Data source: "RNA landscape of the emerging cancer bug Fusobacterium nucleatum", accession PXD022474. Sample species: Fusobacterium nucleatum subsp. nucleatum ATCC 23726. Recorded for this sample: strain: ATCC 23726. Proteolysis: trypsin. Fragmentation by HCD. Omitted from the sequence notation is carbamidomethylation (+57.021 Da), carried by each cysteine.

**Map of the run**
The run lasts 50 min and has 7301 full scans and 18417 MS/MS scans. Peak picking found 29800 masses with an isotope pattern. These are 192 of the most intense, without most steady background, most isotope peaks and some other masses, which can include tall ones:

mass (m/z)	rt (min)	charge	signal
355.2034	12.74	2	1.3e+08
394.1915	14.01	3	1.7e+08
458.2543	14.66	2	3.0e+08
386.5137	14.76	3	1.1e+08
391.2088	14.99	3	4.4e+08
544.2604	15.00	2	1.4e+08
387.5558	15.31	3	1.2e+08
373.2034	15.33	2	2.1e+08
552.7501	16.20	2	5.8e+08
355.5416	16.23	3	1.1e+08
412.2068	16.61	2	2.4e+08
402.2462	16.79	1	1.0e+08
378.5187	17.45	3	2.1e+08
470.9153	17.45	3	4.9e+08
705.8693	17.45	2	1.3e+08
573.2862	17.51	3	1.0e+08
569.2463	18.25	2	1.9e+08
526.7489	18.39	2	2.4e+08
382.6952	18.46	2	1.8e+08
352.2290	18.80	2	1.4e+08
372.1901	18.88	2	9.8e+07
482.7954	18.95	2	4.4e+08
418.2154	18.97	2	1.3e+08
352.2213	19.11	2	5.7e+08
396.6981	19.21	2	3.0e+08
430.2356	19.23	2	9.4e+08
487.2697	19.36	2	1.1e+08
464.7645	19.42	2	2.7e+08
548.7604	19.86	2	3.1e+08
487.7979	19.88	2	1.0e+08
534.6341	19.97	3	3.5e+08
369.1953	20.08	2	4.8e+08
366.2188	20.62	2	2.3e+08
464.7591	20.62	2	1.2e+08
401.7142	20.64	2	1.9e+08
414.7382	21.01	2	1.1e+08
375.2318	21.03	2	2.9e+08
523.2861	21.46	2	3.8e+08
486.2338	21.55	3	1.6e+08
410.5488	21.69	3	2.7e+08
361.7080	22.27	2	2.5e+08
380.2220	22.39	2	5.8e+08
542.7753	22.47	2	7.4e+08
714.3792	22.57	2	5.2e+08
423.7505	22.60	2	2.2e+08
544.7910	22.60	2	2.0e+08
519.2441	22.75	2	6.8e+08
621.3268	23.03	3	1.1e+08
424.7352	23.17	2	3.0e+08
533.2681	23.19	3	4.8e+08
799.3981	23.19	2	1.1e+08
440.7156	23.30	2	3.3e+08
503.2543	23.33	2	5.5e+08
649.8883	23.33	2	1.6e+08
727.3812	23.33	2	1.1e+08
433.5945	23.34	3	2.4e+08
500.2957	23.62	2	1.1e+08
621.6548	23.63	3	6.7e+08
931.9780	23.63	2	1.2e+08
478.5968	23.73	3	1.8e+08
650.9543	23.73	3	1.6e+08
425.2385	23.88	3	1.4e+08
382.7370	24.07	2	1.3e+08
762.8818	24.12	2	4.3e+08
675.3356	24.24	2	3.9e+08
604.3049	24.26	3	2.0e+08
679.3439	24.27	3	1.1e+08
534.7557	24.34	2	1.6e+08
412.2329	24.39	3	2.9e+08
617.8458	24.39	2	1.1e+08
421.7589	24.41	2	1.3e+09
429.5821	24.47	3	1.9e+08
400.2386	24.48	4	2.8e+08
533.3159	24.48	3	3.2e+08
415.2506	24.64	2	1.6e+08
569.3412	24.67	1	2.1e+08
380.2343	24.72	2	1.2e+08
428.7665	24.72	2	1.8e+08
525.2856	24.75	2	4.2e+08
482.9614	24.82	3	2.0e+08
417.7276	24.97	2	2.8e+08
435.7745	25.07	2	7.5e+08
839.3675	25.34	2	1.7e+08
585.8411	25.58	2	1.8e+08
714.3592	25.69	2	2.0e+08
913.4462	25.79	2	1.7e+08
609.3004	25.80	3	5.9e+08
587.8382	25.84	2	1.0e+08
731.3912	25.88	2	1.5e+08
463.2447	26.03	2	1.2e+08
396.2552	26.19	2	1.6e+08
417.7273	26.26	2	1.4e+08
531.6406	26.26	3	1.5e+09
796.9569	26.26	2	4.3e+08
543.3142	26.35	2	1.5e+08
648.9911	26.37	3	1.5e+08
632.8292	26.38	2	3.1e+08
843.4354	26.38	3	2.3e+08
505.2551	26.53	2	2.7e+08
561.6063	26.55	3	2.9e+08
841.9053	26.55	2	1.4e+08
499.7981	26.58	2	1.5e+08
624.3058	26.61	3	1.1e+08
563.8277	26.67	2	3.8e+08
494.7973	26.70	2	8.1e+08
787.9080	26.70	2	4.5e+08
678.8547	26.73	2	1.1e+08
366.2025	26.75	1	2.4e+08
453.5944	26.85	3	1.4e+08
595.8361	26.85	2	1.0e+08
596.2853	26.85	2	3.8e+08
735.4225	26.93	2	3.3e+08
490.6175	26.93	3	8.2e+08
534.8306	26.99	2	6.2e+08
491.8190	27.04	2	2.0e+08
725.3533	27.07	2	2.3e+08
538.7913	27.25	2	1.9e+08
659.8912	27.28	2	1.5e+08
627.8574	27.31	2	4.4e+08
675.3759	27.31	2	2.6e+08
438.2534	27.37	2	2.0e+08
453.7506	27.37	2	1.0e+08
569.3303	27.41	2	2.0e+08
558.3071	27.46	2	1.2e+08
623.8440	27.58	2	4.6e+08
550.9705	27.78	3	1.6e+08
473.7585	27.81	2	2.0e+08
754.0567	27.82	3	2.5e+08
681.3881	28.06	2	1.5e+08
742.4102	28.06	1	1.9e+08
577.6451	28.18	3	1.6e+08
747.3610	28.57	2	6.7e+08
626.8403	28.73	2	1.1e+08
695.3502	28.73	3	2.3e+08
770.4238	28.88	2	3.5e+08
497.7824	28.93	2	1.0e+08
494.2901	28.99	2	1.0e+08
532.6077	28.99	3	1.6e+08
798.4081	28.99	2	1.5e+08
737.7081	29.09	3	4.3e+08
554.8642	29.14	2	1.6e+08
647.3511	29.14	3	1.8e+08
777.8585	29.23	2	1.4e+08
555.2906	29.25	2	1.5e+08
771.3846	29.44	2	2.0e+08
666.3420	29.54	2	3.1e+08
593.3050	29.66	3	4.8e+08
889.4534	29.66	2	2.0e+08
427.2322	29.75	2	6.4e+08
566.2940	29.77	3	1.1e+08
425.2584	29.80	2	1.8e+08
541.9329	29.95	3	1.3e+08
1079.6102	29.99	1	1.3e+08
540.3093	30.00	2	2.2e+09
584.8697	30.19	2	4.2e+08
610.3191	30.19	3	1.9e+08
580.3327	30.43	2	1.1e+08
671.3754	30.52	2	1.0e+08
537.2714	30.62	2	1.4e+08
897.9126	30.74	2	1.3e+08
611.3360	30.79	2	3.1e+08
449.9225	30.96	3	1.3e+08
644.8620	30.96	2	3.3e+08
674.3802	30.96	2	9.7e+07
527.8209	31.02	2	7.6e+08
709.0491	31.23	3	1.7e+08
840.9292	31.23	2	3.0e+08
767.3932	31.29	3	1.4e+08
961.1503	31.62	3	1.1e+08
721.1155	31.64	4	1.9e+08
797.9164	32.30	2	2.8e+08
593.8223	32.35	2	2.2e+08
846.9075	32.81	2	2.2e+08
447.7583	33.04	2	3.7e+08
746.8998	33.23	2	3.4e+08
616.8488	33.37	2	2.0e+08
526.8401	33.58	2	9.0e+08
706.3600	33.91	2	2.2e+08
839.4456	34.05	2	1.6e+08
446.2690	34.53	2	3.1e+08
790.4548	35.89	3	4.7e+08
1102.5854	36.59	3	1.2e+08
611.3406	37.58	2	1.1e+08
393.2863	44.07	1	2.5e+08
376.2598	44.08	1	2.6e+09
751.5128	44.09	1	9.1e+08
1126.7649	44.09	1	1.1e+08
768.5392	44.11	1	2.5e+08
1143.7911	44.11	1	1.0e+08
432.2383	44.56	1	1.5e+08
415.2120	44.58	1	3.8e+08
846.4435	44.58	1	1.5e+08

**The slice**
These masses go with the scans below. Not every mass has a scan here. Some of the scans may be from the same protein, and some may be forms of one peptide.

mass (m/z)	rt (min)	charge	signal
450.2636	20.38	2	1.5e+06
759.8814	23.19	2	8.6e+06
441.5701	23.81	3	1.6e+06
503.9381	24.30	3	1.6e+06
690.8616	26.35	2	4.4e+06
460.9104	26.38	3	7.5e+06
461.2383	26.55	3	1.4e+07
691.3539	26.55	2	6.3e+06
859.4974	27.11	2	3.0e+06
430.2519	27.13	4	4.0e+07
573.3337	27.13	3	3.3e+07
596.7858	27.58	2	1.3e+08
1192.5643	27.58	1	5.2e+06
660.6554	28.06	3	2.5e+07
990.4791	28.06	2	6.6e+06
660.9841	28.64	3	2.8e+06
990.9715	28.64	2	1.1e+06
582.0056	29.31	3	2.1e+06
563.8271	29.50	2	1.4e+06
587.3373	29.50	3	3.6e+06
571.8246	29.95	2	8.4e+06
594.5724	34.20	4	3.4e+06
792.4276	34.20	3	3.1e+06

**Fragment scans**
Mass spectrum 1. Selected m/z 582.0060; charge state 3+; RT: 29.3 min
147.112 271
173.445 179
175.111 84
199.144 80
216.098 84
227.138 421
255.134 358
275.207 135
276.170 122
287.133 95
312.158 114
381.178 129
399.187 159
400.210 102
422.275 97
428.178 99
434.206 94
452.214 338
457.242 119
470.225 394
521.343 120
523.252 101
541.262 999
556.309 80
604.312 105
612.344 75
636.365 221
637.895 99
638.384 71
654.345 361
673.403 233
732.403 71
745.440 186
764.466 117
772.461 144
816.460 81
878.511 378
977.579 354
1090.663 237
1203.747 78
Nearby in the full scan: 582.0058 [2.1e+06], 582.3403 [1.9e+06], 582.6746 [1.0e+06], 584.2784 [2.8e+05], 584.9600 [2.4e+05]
Peak labels: 147.112: y1; 275.207: y2; 422.275: y3; 521.343: y4; 636.365: y5; 764.466: y6; 878.511: y7; 977.579: y8; 1090.663: y9; 1203.747: y10; 637.895: y11++; 745.440: y14++; 255.134: b2; 312.158: b3; 399.187: b4; 470.225: b5; 541.262: b6; 654.345: b7; 381.178: b4-H2O; 452.214: b5-H2O; 523.252: b6-H2O; 227.138: a2; 216.098: internal GSA; 276.170: internal FK; 287.133: internal GSAA; 457.242: internal VNKD
Assignment: [Delta:H(2)C(2)]-LDGSAALLVNKDVFKK (confidence 0.90)
From: ABC transporter, solute-binding protein (HMPREF0397_0709, D5RBX4)

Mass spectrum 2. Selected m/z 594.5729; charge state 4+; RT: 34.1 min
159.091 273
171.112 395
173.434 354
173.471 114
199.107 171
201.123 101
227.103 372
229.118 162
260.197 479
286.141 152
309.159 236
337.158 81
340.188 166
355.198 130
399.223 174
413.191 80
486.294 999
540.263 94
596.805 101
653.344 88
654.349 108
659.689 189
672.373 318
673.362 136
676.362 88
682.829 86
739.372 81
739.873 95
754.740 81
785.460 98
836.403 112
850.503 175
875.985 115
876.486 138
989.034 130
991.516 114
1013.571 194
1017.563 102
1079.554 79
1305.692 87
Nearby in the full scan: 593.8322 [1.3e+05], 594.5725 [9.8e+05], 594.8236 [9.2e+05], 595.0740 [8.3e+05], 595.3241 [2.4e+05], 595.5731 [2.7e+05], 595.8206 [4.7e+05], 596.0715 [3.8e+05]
Peak labels: 260.197: y2; 486.294: y4; 672.373: y5; 785.460: y6; 1013.571: y8; 875.985: y14++; 989.034: y16++; 659.689: y16+++; 754.740: y19+++; 171.112: b2; 399.223: b4; 739.372: b13++; 199.107: internal PE-CO; 201.123: internal LD-CO; 227.103: internal PE; 229.118: internal LD; 286.141: internal GLD; 340.188: internal PEL; 355.198: internal PEK; 159.091: W immonium; 739.873: b13++ iso1; 876.486: y14++ iso1
Assignment: LGLDPEKFNGYKDLLWPELK (confidence 0.99)
From: ABC transporter, solute-binding protein (HMPREF0397_0709, D5RBX4)

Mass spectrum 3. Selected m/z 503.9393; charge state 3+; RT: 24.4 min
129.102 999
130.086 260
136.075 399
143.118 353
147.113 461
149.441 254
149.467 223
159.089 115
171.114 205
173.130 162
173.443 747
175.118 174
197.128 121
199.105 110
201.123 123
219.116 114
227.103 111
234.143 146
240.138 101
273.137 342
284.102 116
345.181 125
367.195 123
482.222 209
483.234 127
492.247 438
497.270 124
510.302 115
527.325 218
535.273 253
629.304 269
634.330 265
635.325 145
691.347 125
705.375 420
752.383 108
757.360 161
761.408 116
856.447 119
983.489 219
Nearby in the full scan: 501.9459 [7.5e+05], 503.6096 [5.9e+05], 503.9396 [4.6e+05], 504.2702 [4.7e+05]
Peak labels: 147.113: y1; 367.195: y3; 482.222: y4; 629.304: y5; 983.489: y8; 492.247: y8++; 691.347: y12++; 527.325: b5; 129.102: y1-H2O; 130.086: y1-NH3; 483.234: y8-H2O++; 510.302: b5-NH3; 136.075: Y immonium
Assignment: KLGLDPEKFN[Deamidated]GYK (confidence 0.99)
From: ABC transporter, solute-binding protein (HMPREF0397_0709, D5RBX4)

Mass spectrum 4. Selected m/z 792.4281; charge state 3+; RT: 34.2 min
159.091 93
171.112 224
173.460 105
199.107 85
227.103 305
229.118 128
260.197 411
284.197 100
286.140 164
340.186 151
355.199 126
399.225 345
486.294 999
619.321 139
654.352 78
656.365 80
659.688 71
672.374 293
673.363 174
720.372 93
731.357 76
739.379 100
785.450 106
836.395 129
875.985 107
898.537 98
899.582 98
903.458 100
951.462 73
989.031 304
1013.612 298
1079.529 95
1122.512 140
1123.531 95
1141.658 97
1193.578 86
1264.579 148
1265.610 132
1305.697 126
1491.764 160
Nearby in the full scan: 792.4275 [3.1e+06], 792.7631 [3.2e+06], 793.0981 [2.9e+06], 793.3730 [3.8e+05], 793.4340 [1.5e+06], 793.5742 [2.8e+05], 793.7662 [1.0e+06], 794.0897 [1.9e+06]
The same neutral mass as scan 2, in a different charge state and at about the same time. The peaks in common include that scan's b4, b13++, y2, y4, y5, y6, y14++ and y16++.
Peak labels: 260.197: y2; 486.294: y4; 672.374: y5; 785.450: y6; 898.537: y7; 1141.658: y9; 875.985: y14++; 989.031: y16++; 171.112: b2; 284.197: b3; 399.225: b4; 739.379: b13++; 654.352: y5-H2O; 199.107: internal PE-CO; 227.103: internal PE; 229.118: internal LD; 286.140: internal GLD; 340.186: internal PEL; 355.199: internal PEK; 159.091: W immonium
Assignment: LGLDPEKFNGYKDLLWPELK (confidence 0.99)
From: ABC transporter, solute-binding protein (HMPREF0397_0709, D5RBX4)

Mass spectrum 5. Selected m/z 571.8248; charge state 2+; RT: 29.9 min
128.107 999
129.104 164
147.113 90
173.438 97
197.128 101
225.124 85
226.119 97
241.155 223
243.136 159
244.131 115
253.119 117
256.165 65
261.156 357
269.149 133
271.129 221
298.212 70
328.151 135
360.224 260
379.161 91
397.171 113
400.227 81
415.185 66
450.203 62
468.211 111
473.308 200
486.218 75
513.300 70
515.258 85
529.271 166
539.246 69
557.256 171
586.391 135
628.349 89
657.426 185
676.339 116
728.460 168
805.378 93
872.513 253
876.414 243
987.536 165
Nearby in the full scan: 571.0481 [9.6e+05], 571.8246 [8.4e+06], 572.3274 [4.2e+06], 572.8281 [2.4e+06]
Peak labels: 147.113: y1; 261.156: y2; 360.224: y3; 473.308: y4; 586.391: y5; 657.426: y6; 728.460: y7; 872.513: y9; 987.536: y10; 271.129: b2; 328.151: b3; 415.185: b4; 486.218: b5; 557.256: b6; 129.104: y1-H2O; 244.131: y2-NH3; 253.119: b2-H2O; 397.171: b4-H2O; 468.211: b5-H2O; 539.246: b6-H2O; 128.107: a1; 243.136: a2; 256.165: internal AAL; 298.212: internal ALL
Assignment: [Acetyl]-LDGSAALLVNK (confidence 0.90)
From: ABC transporter, solute-binding protein (HMPREF0397_0709, D5RBX4)

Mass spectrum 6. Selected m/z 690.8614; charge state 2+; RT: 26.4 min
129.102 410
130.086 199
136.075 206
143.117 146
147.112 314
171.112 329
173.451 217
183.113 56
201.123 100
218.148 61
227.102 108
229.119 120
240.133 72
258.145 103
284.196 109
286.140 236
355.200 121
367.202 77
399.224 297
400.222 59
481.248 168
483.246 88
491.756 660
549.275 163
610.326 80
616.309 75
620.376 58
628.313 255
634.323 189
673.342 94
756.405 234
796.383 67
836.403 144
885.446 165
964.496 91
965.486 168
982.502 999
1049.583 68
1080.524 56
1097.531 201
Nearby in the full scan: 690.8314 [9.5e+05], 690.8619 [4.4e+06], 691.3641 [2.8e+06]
Against scan 4, the neutral mass is about 994.55 Da lighter. The peaks in common include scan 4's b2, b3 and b4. Moved by the same mass, divided by the ion's charge: that scan's y16++ to 491.756 (y8++ here).
Peak labels: 147.112: y1; 367.202: y3; 481.248: y4; 628.313: y5; 756.405: y6; 885.446: y7; 982.502: y8; 491.756: y8++; 1097.531: y9; 549.275: y9++; 634.323: y11++; 171.112: b2; 284.196: b3; 399.224: b4; 129.102: y1-H2O; 130.086: y1-NH3; 964.496: y8-H2O; 965.486: y8-NH3; 483.246: y8-NH3++; 143.117: a2; 201.123: internal LD-CO; 227.102: internal PE; 229.119: internal LD; 240.133: internal EK-H2O; 258.145: internal EK; 286.140: internal GLD; 355.200: internal PEK; 616.309: internal PEKFN; 136.075: Y immonium
Assignment: LGLDPEKFNGYK (confidence 0.99)
From: ABC transporter, solute-binding protein (HMPREF0397_0709, D5RBX4)

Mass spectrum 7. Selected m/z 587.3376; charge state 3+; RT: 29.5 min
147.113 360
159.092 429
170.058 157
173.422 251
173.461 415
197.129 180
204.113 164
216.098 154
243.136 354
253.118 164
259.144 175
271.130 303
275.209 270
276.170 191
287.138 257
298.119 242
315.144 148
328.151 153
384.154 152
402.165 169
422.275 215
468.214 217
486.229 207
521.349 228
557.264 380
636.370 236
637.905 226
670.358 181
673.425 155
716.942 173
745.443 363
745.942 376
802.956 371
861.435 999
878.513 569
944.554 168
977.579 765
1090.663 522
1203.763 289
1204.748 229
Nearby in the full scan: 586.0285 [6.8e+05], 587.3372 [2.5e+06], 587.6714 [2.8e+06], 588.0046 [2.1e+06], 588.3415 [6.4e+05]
Compared with scan 5, this peptide measures about 617.36 Da heavier. Shared peaks include that scan's b2, b3, b5, b6 and y1. Shifted by that mass: that scan's y2 to 878.513 (y7 here), y3 to 977.579 (y8 here), y4 to 1090.663 (y9 here), y5 to 1203.763 (y10 here).
Peak labels: 147.113: y1; 275.209: y2; 422.275: y3; 521.349: y4; 636.370: y5; 878.513: y7; 977.579: y8; 1090.663: y9; 1203.763: y10; 637.905: y11++; 673.425: y12++; 716.942: y13++; 745.443: y14++; 802.956: y15++; 271.130: b2; 328.151: b3; 486.229: b5; 557.264: b6; 253.118: b2-H2O; 468.214: b5-H2O; 243.136: a2; 216.098: internal GSA; 276.170: internal FK; 287.138: internal GSAA; 745.942: y14++ iso1
Assignment: [Acetyl]-LDGSAALLVNKDVFKK (confidence 0.90)
From: ABC transporter, solute-binding protein (HMPREF0397_0709, D5RBX4)

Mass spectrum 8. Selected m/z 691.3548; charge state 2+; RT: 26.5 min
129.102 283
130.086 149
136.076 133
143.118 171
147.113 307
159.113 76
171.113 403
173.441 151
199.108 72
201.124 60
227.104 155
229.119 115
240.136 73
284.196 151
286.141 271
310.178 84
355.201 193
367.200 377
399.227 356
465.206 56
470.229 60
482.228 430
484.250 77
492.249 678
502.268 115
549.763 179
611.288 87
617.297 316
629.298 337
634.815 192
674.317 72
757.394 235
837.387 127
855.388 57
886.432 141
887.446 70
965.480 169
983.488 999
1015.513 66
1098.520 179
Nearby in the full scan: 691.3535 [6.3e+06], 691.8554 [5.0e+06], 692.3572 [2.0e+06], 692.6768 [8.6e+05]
Compared with scan 6, this peptide measures about 0.99 Da heavier. The peaks in common include that scan's b2, b3, b4, y1 and y3. Shifted by that mass: that scan's y4 to 482.228, y5 to 629.298, y6 to 757.394, y7 to 886.432, y8 to 983.488.
Peak labels: 147.113: y1; 310.178: y2; 367.200: y3; 482.228: y4; 629.298: y5; 757.394: y6; 886.432: y7; 983.488: y8; 492.249: y8++; 1098.520: y9; 549.763: y9++; 634.815: y11++; 171.113: b2; 284.196: b3; 399.227: b4; 1015.513: b9; 129.102: y1-H2O; 130.086: y1-NH3; 465.206: y4-NH3; 965.480: y8-H2O; 143.118: a2; 199.108: internal PE-CO; 201.124: internal LD-CO; 227.104: internal PE; 229.119: internal LD; 286.141: internal GLD; 355.201: internal PEK; 470.229: internal DPEK; 502.268: internal PEKF; 617.297: internal PEKFN[Deamidated]; 674.317: internal PEKFN[Deamidated]G; 136.076: Y immonium
Assignment: LGLDPEKFN[Deamidated]GYK (confidence 0.99)
From: ABC transporter, solute-binding protein (HMPREF0397_0709, D5RBX4)

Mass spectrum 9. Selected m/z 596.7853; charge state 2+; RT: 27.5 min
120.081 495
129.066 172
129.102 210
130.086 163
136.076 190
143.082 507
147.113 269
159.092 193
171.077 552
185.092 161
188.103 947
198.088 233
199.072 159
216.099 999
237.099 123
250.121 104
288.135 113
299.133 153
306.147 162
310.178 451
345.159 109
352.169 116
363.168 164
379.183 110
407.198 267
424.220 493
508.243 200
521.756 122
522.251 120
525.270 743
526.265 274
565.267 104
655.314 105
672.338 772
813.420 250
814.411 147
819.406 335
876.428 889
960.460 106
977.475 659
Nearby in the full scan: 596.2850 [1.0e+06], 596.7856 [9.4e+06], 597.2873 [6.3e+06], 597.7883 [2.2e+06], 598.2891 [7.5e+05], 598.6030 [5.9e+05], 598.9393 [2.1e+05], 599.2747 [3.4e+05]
Peak labels: 147.113: y1; 310.178: y2; 424.220: y3; 525.270: y4; 672.338: y5; 819.406: y6; 876.428: y7; 977.475: y8; 216.099: b2; 129.102: y1-H2O; 130.086: y1-NH3; 407.198: y3-NH3; 508.243: y4-NH3; 655.314: y5-NH3; 198.088: b2-H2O; 199.072: b2-NH3; 299.133: b3-H2O; 188.103: a2; 288.135: internal TGF-H2O; 306.147: internal TGF; 345.159: internal FTN-H2O; 352.169: internal GFF; 363.168: internal FTN; 120.081: F immonium; 136.076: Y immonium
Assignment: NTTGFFTNYK (confidence 0.99)
From: ABC transporter, solute-binding protein (HMPREF0397_0709, D5RBX4)

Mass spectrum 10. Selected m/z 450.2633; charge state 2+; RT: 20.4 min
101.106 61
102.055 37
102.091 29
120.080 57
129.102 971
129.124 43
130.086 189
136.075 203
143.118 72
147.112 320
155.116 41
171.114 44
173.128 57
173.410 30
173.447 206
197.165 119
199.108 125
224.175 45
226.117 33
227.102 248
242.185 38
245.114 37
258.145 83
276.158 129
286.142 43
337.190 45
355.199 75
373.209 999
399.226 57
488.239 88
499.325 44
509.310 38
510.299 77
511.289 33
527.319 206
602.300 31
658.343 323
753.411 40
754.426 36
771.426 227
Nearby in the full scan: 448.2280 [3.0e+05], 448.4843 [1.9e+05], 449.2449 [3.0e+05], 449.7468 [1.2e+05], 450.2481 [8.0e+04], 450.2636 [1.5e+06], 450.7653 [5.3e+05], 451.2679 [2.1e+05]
Relative to scan 3, this peptide measures about 610.28 Da lighter. The peaks in common include that scan's b5 and y1. Shifted by that mass: scan 3's y8 to 373.209 (y3 here).
Peak labels: 147.112: y1; 276.158: y2; 373.209: y3; 488.239: y4; 658.343: y6; 771.426: y7; 242.185: b2; 527.319: b5; 753.411: b7; 129.102: y1-H2O; 130.086: y1-NH3; 258.145: y2-H2O; 355.199: y3-H2O; 224.175: b2-H2O; 509.310: b5-H2O; 510.299: b5-NH3; 101.106: a1; 499.325: a5; 143.118: internal LG-CO; 171.114: internal LG; 199.108: internal PE-CO; 227.102: internal PE; 286.142: internal GLD; 399.226: internal LGLD; 102.055: E immonium
Assignment: KLGLDPEK (confidence 0.99)
From: ABC transporter, solute-binding protein (HMPREF0397_0709, D5RBX4)

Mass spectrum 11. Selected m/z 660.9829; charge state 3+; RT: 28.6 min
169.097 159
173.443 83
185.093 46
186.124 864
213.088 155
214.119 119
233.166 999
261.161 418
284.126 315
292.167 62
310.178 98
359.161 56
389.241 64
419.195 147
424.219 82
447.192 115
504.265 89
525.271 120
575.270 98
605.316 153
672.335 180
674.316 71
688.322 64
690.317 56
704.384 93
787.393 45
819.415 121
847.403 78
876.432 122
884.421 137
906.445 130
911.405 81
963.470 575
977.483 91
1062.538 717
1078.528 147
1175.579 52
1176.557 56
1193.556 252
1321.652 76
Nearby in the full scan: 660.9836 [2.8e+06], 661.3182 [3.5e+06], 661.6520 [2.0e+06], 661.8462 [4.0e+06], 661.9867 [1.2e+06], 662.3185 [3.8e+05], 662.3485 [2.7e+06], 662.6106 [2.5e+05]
Against scan 9, this peptide measures about 788.37 Da heavier. Shared peaks include that scan's y2, y3, y4, y5, y6, y7 and y8.
Peak labels: 310.178: y2; 424.219: y3; 525.271: y4; 672.335: y5; 819.415: y6; 876.432: y7; 977.483: y8; 1078.528: y9; 1193.556: y10; 1321.652: y11; 884.421: y15++; 214.119: b2; 292.167: y2-H2O; 186.124: a2; 284.126: internal PDA; 447.192: internal PDAY; 690.317: internal PDAYKN[Deamidated]
Assignment: NVPDAYKN[Deamidated]TTGFFTNYK (confidence 0.99)
From: ABC transporter, solute-binding protein (HMPREF0397_0709, D5RBX4)

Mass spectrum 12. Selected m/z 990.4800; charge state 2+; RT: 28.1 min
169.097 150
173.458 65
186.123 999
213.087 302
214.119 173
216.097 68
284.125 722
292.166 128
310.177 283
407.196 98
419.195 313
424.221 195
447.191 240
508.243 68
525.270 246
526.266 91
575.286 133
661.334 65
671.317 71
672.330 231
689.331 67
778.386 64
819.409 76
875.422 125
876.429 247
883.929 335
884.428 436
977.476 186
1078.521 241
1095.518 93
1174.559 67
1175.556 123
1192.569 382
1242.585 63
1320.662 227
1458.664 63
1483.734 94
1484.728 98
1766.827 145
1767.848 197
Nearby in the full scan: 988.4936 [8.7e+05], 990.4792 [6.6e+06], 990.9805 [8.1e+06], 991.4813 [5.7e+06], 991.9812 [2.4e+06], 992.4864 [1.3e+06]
Relative to scan 11, the neutral mass is about 0.98 Da lighter. Shared peaks include that scan's y2, y3, y4, y5, y6, y7, y8 and y9. Moved by the same mass, divided by the ion's charge: that scan's y10 to 1192.569, y11 to 1320.662, y15++ to 883.929.
Peak labels: 310.177: y2; 424.221: y3; 525.270: y4; 672.330: y5; 819.409: y6; 876.429: y7; 977.476: y8; 1078.521: y9; 1192.569: y10; 1320.662: y11; 1483.734: y12; 1766.827: y15; 883.929: y15++; 214.119: b2; 292.166: y2-H2O; 407.196: y3-NH3; 508.243: y4-NH3; 1174.559: y10-H2O; 1175.556: y10-NH3; 875.422: y15-NH3++; 884.428: b8-H2O; 186.123: a2; 213.087: internal PD; 216.097: internal NT; 284.125: internal PDA; 447.191: internal PDAY; 575.286: internal PDAYK; 689.331: internal PDAYKN; 1484.728: y12 iso1
Assignment: NVPDAYKNTTGFFTNYK (confidence 0.99)
From: ABC transporter, solute-binding protein (HMPREF0397_0709, D5RBX4)

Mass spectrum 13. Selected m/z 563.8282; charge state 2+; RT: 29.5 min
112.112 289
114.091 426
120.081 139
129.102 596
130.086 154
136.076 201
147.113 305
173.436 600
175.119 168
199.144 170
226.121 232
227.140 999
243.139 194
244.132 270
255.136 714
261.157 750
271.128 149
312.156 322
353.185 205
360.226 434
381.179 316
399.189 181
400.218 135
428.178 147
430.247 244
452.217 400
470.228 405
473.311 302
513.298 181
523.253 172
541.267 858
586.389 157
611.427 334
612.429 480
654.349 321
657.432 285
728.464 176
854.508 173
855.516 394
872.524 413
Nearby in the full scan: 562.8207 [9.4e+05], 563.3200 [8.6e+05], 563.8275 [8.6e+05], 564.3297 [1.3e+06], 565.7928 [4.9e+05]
Against scan 1, the neutral mass is about 617.35 Da lighter. Recurring here: that scan's b2, b3, b4, b5, b6, b7 and y1. Moved by the same mass: that scan's y7 to 261.157 (y2 here), y8 to 360.226 (y3 here), y9 to 473.311 (y4 here), y10 to 586.389 (y5 here).
Peak labels: 147.113: y1; 261.157: y2; 360.226: y3; 473.311: y4; 586.389: y5; 657.432: y6; 728.464: y7; 872.524: y9; 255.136: b2; 312.156: b3; 399.189: b4; 470.228: b5; 541.267: b6; 654.349: b7; 129.102: y1-H2O; 130.086: y1-NH3; 244.132: y2-NH3; 854.508: y9-H2O; 381.179: b4-H2O; 452.217: b5-H2O; 523.253: b6-H2O; 112.112: a1; 227.140: a2
Assignment: [Delta:H(2)C(2)]-LDGSAALLVNK (confidence 0.90)
From: ABC transporter, solute-binding protein (HMPREF0397_0709, D5RBX4)

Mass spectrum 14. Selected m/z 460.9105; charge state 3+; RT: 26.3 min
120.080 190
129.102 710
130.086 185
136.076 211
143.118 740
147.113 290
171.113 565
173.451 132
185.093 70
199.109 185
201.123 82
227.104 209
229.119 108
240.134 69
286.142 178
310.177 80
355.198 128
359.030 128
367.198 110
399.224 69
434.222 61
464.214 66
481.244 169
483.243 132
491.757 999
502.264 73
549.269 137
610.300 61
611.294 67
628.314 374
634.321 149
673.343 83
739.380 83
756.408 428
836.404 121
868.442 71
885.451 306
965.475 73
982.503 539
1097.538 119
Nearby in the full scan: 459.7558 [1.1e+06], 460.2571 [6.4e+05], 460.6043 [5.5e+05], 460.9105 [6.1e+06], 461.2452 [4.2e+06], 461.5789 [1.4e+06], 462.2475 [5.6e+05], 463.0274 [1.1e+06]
Same neutral mass as scan 6, in a different charge state and at about the same time. Recurring here: that scan's y5, y6, y7, y8, y8++, y9, y9++ and y11++.
Peak labels: 147.113: y1; 310.177: y2; 367.198: y3; 481.244: y4; 628.314: y5; 756.408: y6; 885.451: y7; 982.503: y8; 491.757: y8++; 1097.538: y9; 549.269: y9++; 634.321: y11++; 171.113: b2; 399.224: b4; 129.102: y1-H2O; 130.086: y1-NH3; 464.214: y4-NH3; 739.380: y6-NH3; 434.222: y7-H2O++; 965.475: y8-NH3; 483.243: y8-NH3++; 143.118: a2; 199.109: internal PE-CO; 201.123: internal LD-CO; 227.104: internal PE; 229.119: internal LD; 286.142: internal GLD; 355.198: internal PEK; 120.080: F immonium; 136.076: Y immonium
Assignment: LGLDPEKFNGYK (confidence 0.99)
From: ABC transporter, solute-binding protein (HMPREF0397_0709, D5RBX4)

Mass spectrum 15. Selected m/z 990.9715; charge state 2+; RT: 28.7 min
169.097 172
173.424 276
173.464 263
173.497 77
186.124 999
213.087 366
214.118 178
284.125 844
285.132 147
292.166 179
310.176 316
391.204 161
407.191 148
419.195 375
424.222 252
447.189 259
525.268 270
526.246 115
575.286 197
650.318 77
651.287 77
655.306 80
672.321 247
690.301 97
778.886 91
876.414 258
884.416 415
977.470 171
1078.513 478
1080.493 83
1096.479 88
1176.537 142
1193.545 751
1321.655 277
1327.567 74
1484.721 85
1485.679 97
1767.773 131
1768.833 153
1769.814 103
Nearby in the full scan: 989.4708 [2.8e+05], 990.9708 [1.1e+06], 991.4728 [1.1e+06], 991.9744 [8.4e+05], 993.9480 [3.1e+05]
Same neutral mass as scan 11, at another charge and at about the same time. Recurring here: scan 11's y3, y4, y7, y8, y9, y10, y11 and y15++.
Peak labels: 310.176: y2; 424.222: y3; 525.268: y4; 876.414: y7; 977.470: y8; 1078.513: y9; 1193.545: y10; 1321.655: y11; 1484.721: y12; 884.416: y15++; 214.118: b2; 655.306: b12++; 292.166: y2-H2O; 407.191: y3-NH3; 1176.537: y10-NH3; 186.124: a2; 213.087: internal PD; 284.125: internal PDA; 447.189: internal PDAY; 575.286: internal PDAYK
Assignment: NVPDAYKN[Deamidated]TTGFFTNYK (confidence 0.98)
From: ABC transporter, solute-binding protein (HMPREF0397_0709, D5RBX4)

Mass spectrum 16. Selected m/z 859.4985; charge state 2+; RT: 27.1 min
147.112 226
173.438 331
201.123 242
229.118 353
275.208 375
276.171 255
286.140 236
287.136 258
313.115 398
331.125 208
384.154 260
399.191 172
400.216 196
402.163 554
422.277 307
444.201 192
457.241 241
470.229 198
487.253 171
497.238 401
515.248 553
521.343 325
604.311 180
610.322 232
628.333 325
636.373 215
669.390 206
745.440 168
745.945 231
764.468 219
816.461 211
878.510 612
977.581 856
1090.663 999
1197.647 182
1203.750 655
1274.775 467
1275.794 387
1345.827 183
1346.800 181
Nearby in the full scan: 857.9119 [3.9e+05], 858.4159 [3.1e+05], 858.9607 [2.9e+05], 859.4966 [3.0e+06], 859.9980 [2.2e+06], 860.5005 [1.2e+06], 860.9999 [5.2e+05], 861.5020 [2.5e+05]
Relative to scan 1, the neutral mass is about 26.01 Da lighter. The peaks in common include that scan's y4, y5, y6, y7, y8, y9, y10 and y14++. Moved by the same mass: that scan's b2 to 229.118, b3 to 286.140, b6 to 515.248, b7 to 628.333.
Peak labels: 147.112: y1; 275.208: y2; 422.277: y3; 521.343: y4; 636.373: y5; 764.468: y6; 878.510: y7; 977.581: y8; 1090.663: y9; 1203.750: y10; 1274.775: y11; 1345.827: y12; 745.440: y14++; 229.118: b2; 286.140: b3; 515.248: b6; 628.333: b7; 1197.647: b12; 497.238: b6-H2O; 610.322: b7-H2O; 201.123: a2; 487.253: a6; 276.171: internal FK; 287.136: internal GSAA; 331.125: internal DGSA; 457.241: internal VNKD; 745.945: y14++ iso1
Assignment: LDGSAALLVNKDVFKK (confidence 0.99)
From: ABC transporter, solute-binding protein (HMPREF0397_0709, D5RBX4)

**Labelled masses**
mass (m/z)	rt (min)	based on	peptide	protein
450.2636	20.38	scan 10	KLGLDPEK	ABC transporter, solute-binding protein (D5RBX4)
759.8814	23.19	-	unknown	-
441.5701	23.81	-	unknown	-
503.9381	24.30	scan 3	KLGLDPEKFN[Deamidated]GYK	ABC transporter, solute-binding protein (D5RBX4)
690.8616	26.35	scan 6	LGLDPEKFNGYK	ABC transporter, solute-binding protein (D5RBX4)
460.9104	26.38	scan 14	LGLDPEKFNGYK	ABC transporter, solute-binding protein (D5RBX4)
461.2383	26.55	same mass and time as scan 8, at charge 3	LGLDPEKFN[Deamidated]GYK	ABC transporter, solute-binding protein (D5RBX4)
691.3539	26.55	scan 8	LGLDPEKFN[Deamidated]GYK	ABC transporter, solute-binding protein (D5RBX4)
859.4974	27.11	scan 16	LDGSAALLVNKDVFKK	ABC transporter, solute-binding protein (D5RBX4)
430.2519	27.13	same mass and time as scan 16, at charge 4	LDGSAALLVNKDVFKK	ABC transporter, solute-binding protein (D5RBX4)
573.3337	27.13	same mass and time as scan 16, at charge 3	LDGSAALLVNKDVFKK	ABC transporter, solute-binding protein (D5RBX4)
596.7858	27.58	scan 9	NTTGFFTNYK	ABC transporter, solute-binding protein (D5RBX4)
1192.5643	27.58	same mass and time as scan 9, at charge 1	NTTGFFTNYK	ABC transporter, solute-binding protein (D5RBX4)
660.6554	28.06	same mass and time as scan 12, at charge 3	NVPDAYKNTTGFFTNYK	ABC transporter, solute-binding protein (D5RBX4)
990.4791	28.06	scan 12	NVPDAYKNTTGFFTNYK	ABC transporter, solute-binding protein (D5RBX4)
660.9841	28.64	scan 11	NVPDAYKN[Deamidated]TTGFFTNYK	ABC transporter, solute-binding protein (D5RBX4)
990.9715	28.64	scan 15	NVPDAYKN[Deamidated]TTGFFTNYK	ABC transporter, solute-binding protein (D5RBX4)
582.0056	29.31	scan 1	[Delta:H(2)C(2)]-LDGSAALLVNKDVFKK	ABC transporter, solute-binding protein (D5RBX4)
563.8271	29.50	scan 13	[Delta:H(2)C(2)]-LDGSAALLVNK	ABC transporter, solute-binding protein (D5RBX4)
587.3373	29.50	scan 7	[Acetyl]-LDGSAALLVNKDVFKK	ABC transporter, solute-binding protein (D5RBX4)
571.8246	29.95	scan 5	[Acetyl]-LDGSAALLVNK	ABC transporter, solute-binding protein (D5RBX4)
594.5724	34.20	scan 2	LGLDPEKFNGYKDLLWPELK	ABC transporter, solute-binding protein (D5RBX4)
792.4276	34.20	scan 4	LGLDPEKFNGYKDLLWPELK	ABC transporter, solute-binding protein (D5RBX4)

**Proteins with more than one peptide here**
- Scans 1, 2, 3, 4, 5, 6, 7, 8, 9, 10, 11, 12, 13, 14, 15 and 16: 8 peptides of ABC transporter, solute-binding protein (HMPREF0397_0709, D5RBX4). These scans cover residues 118-170 of its 352 residues.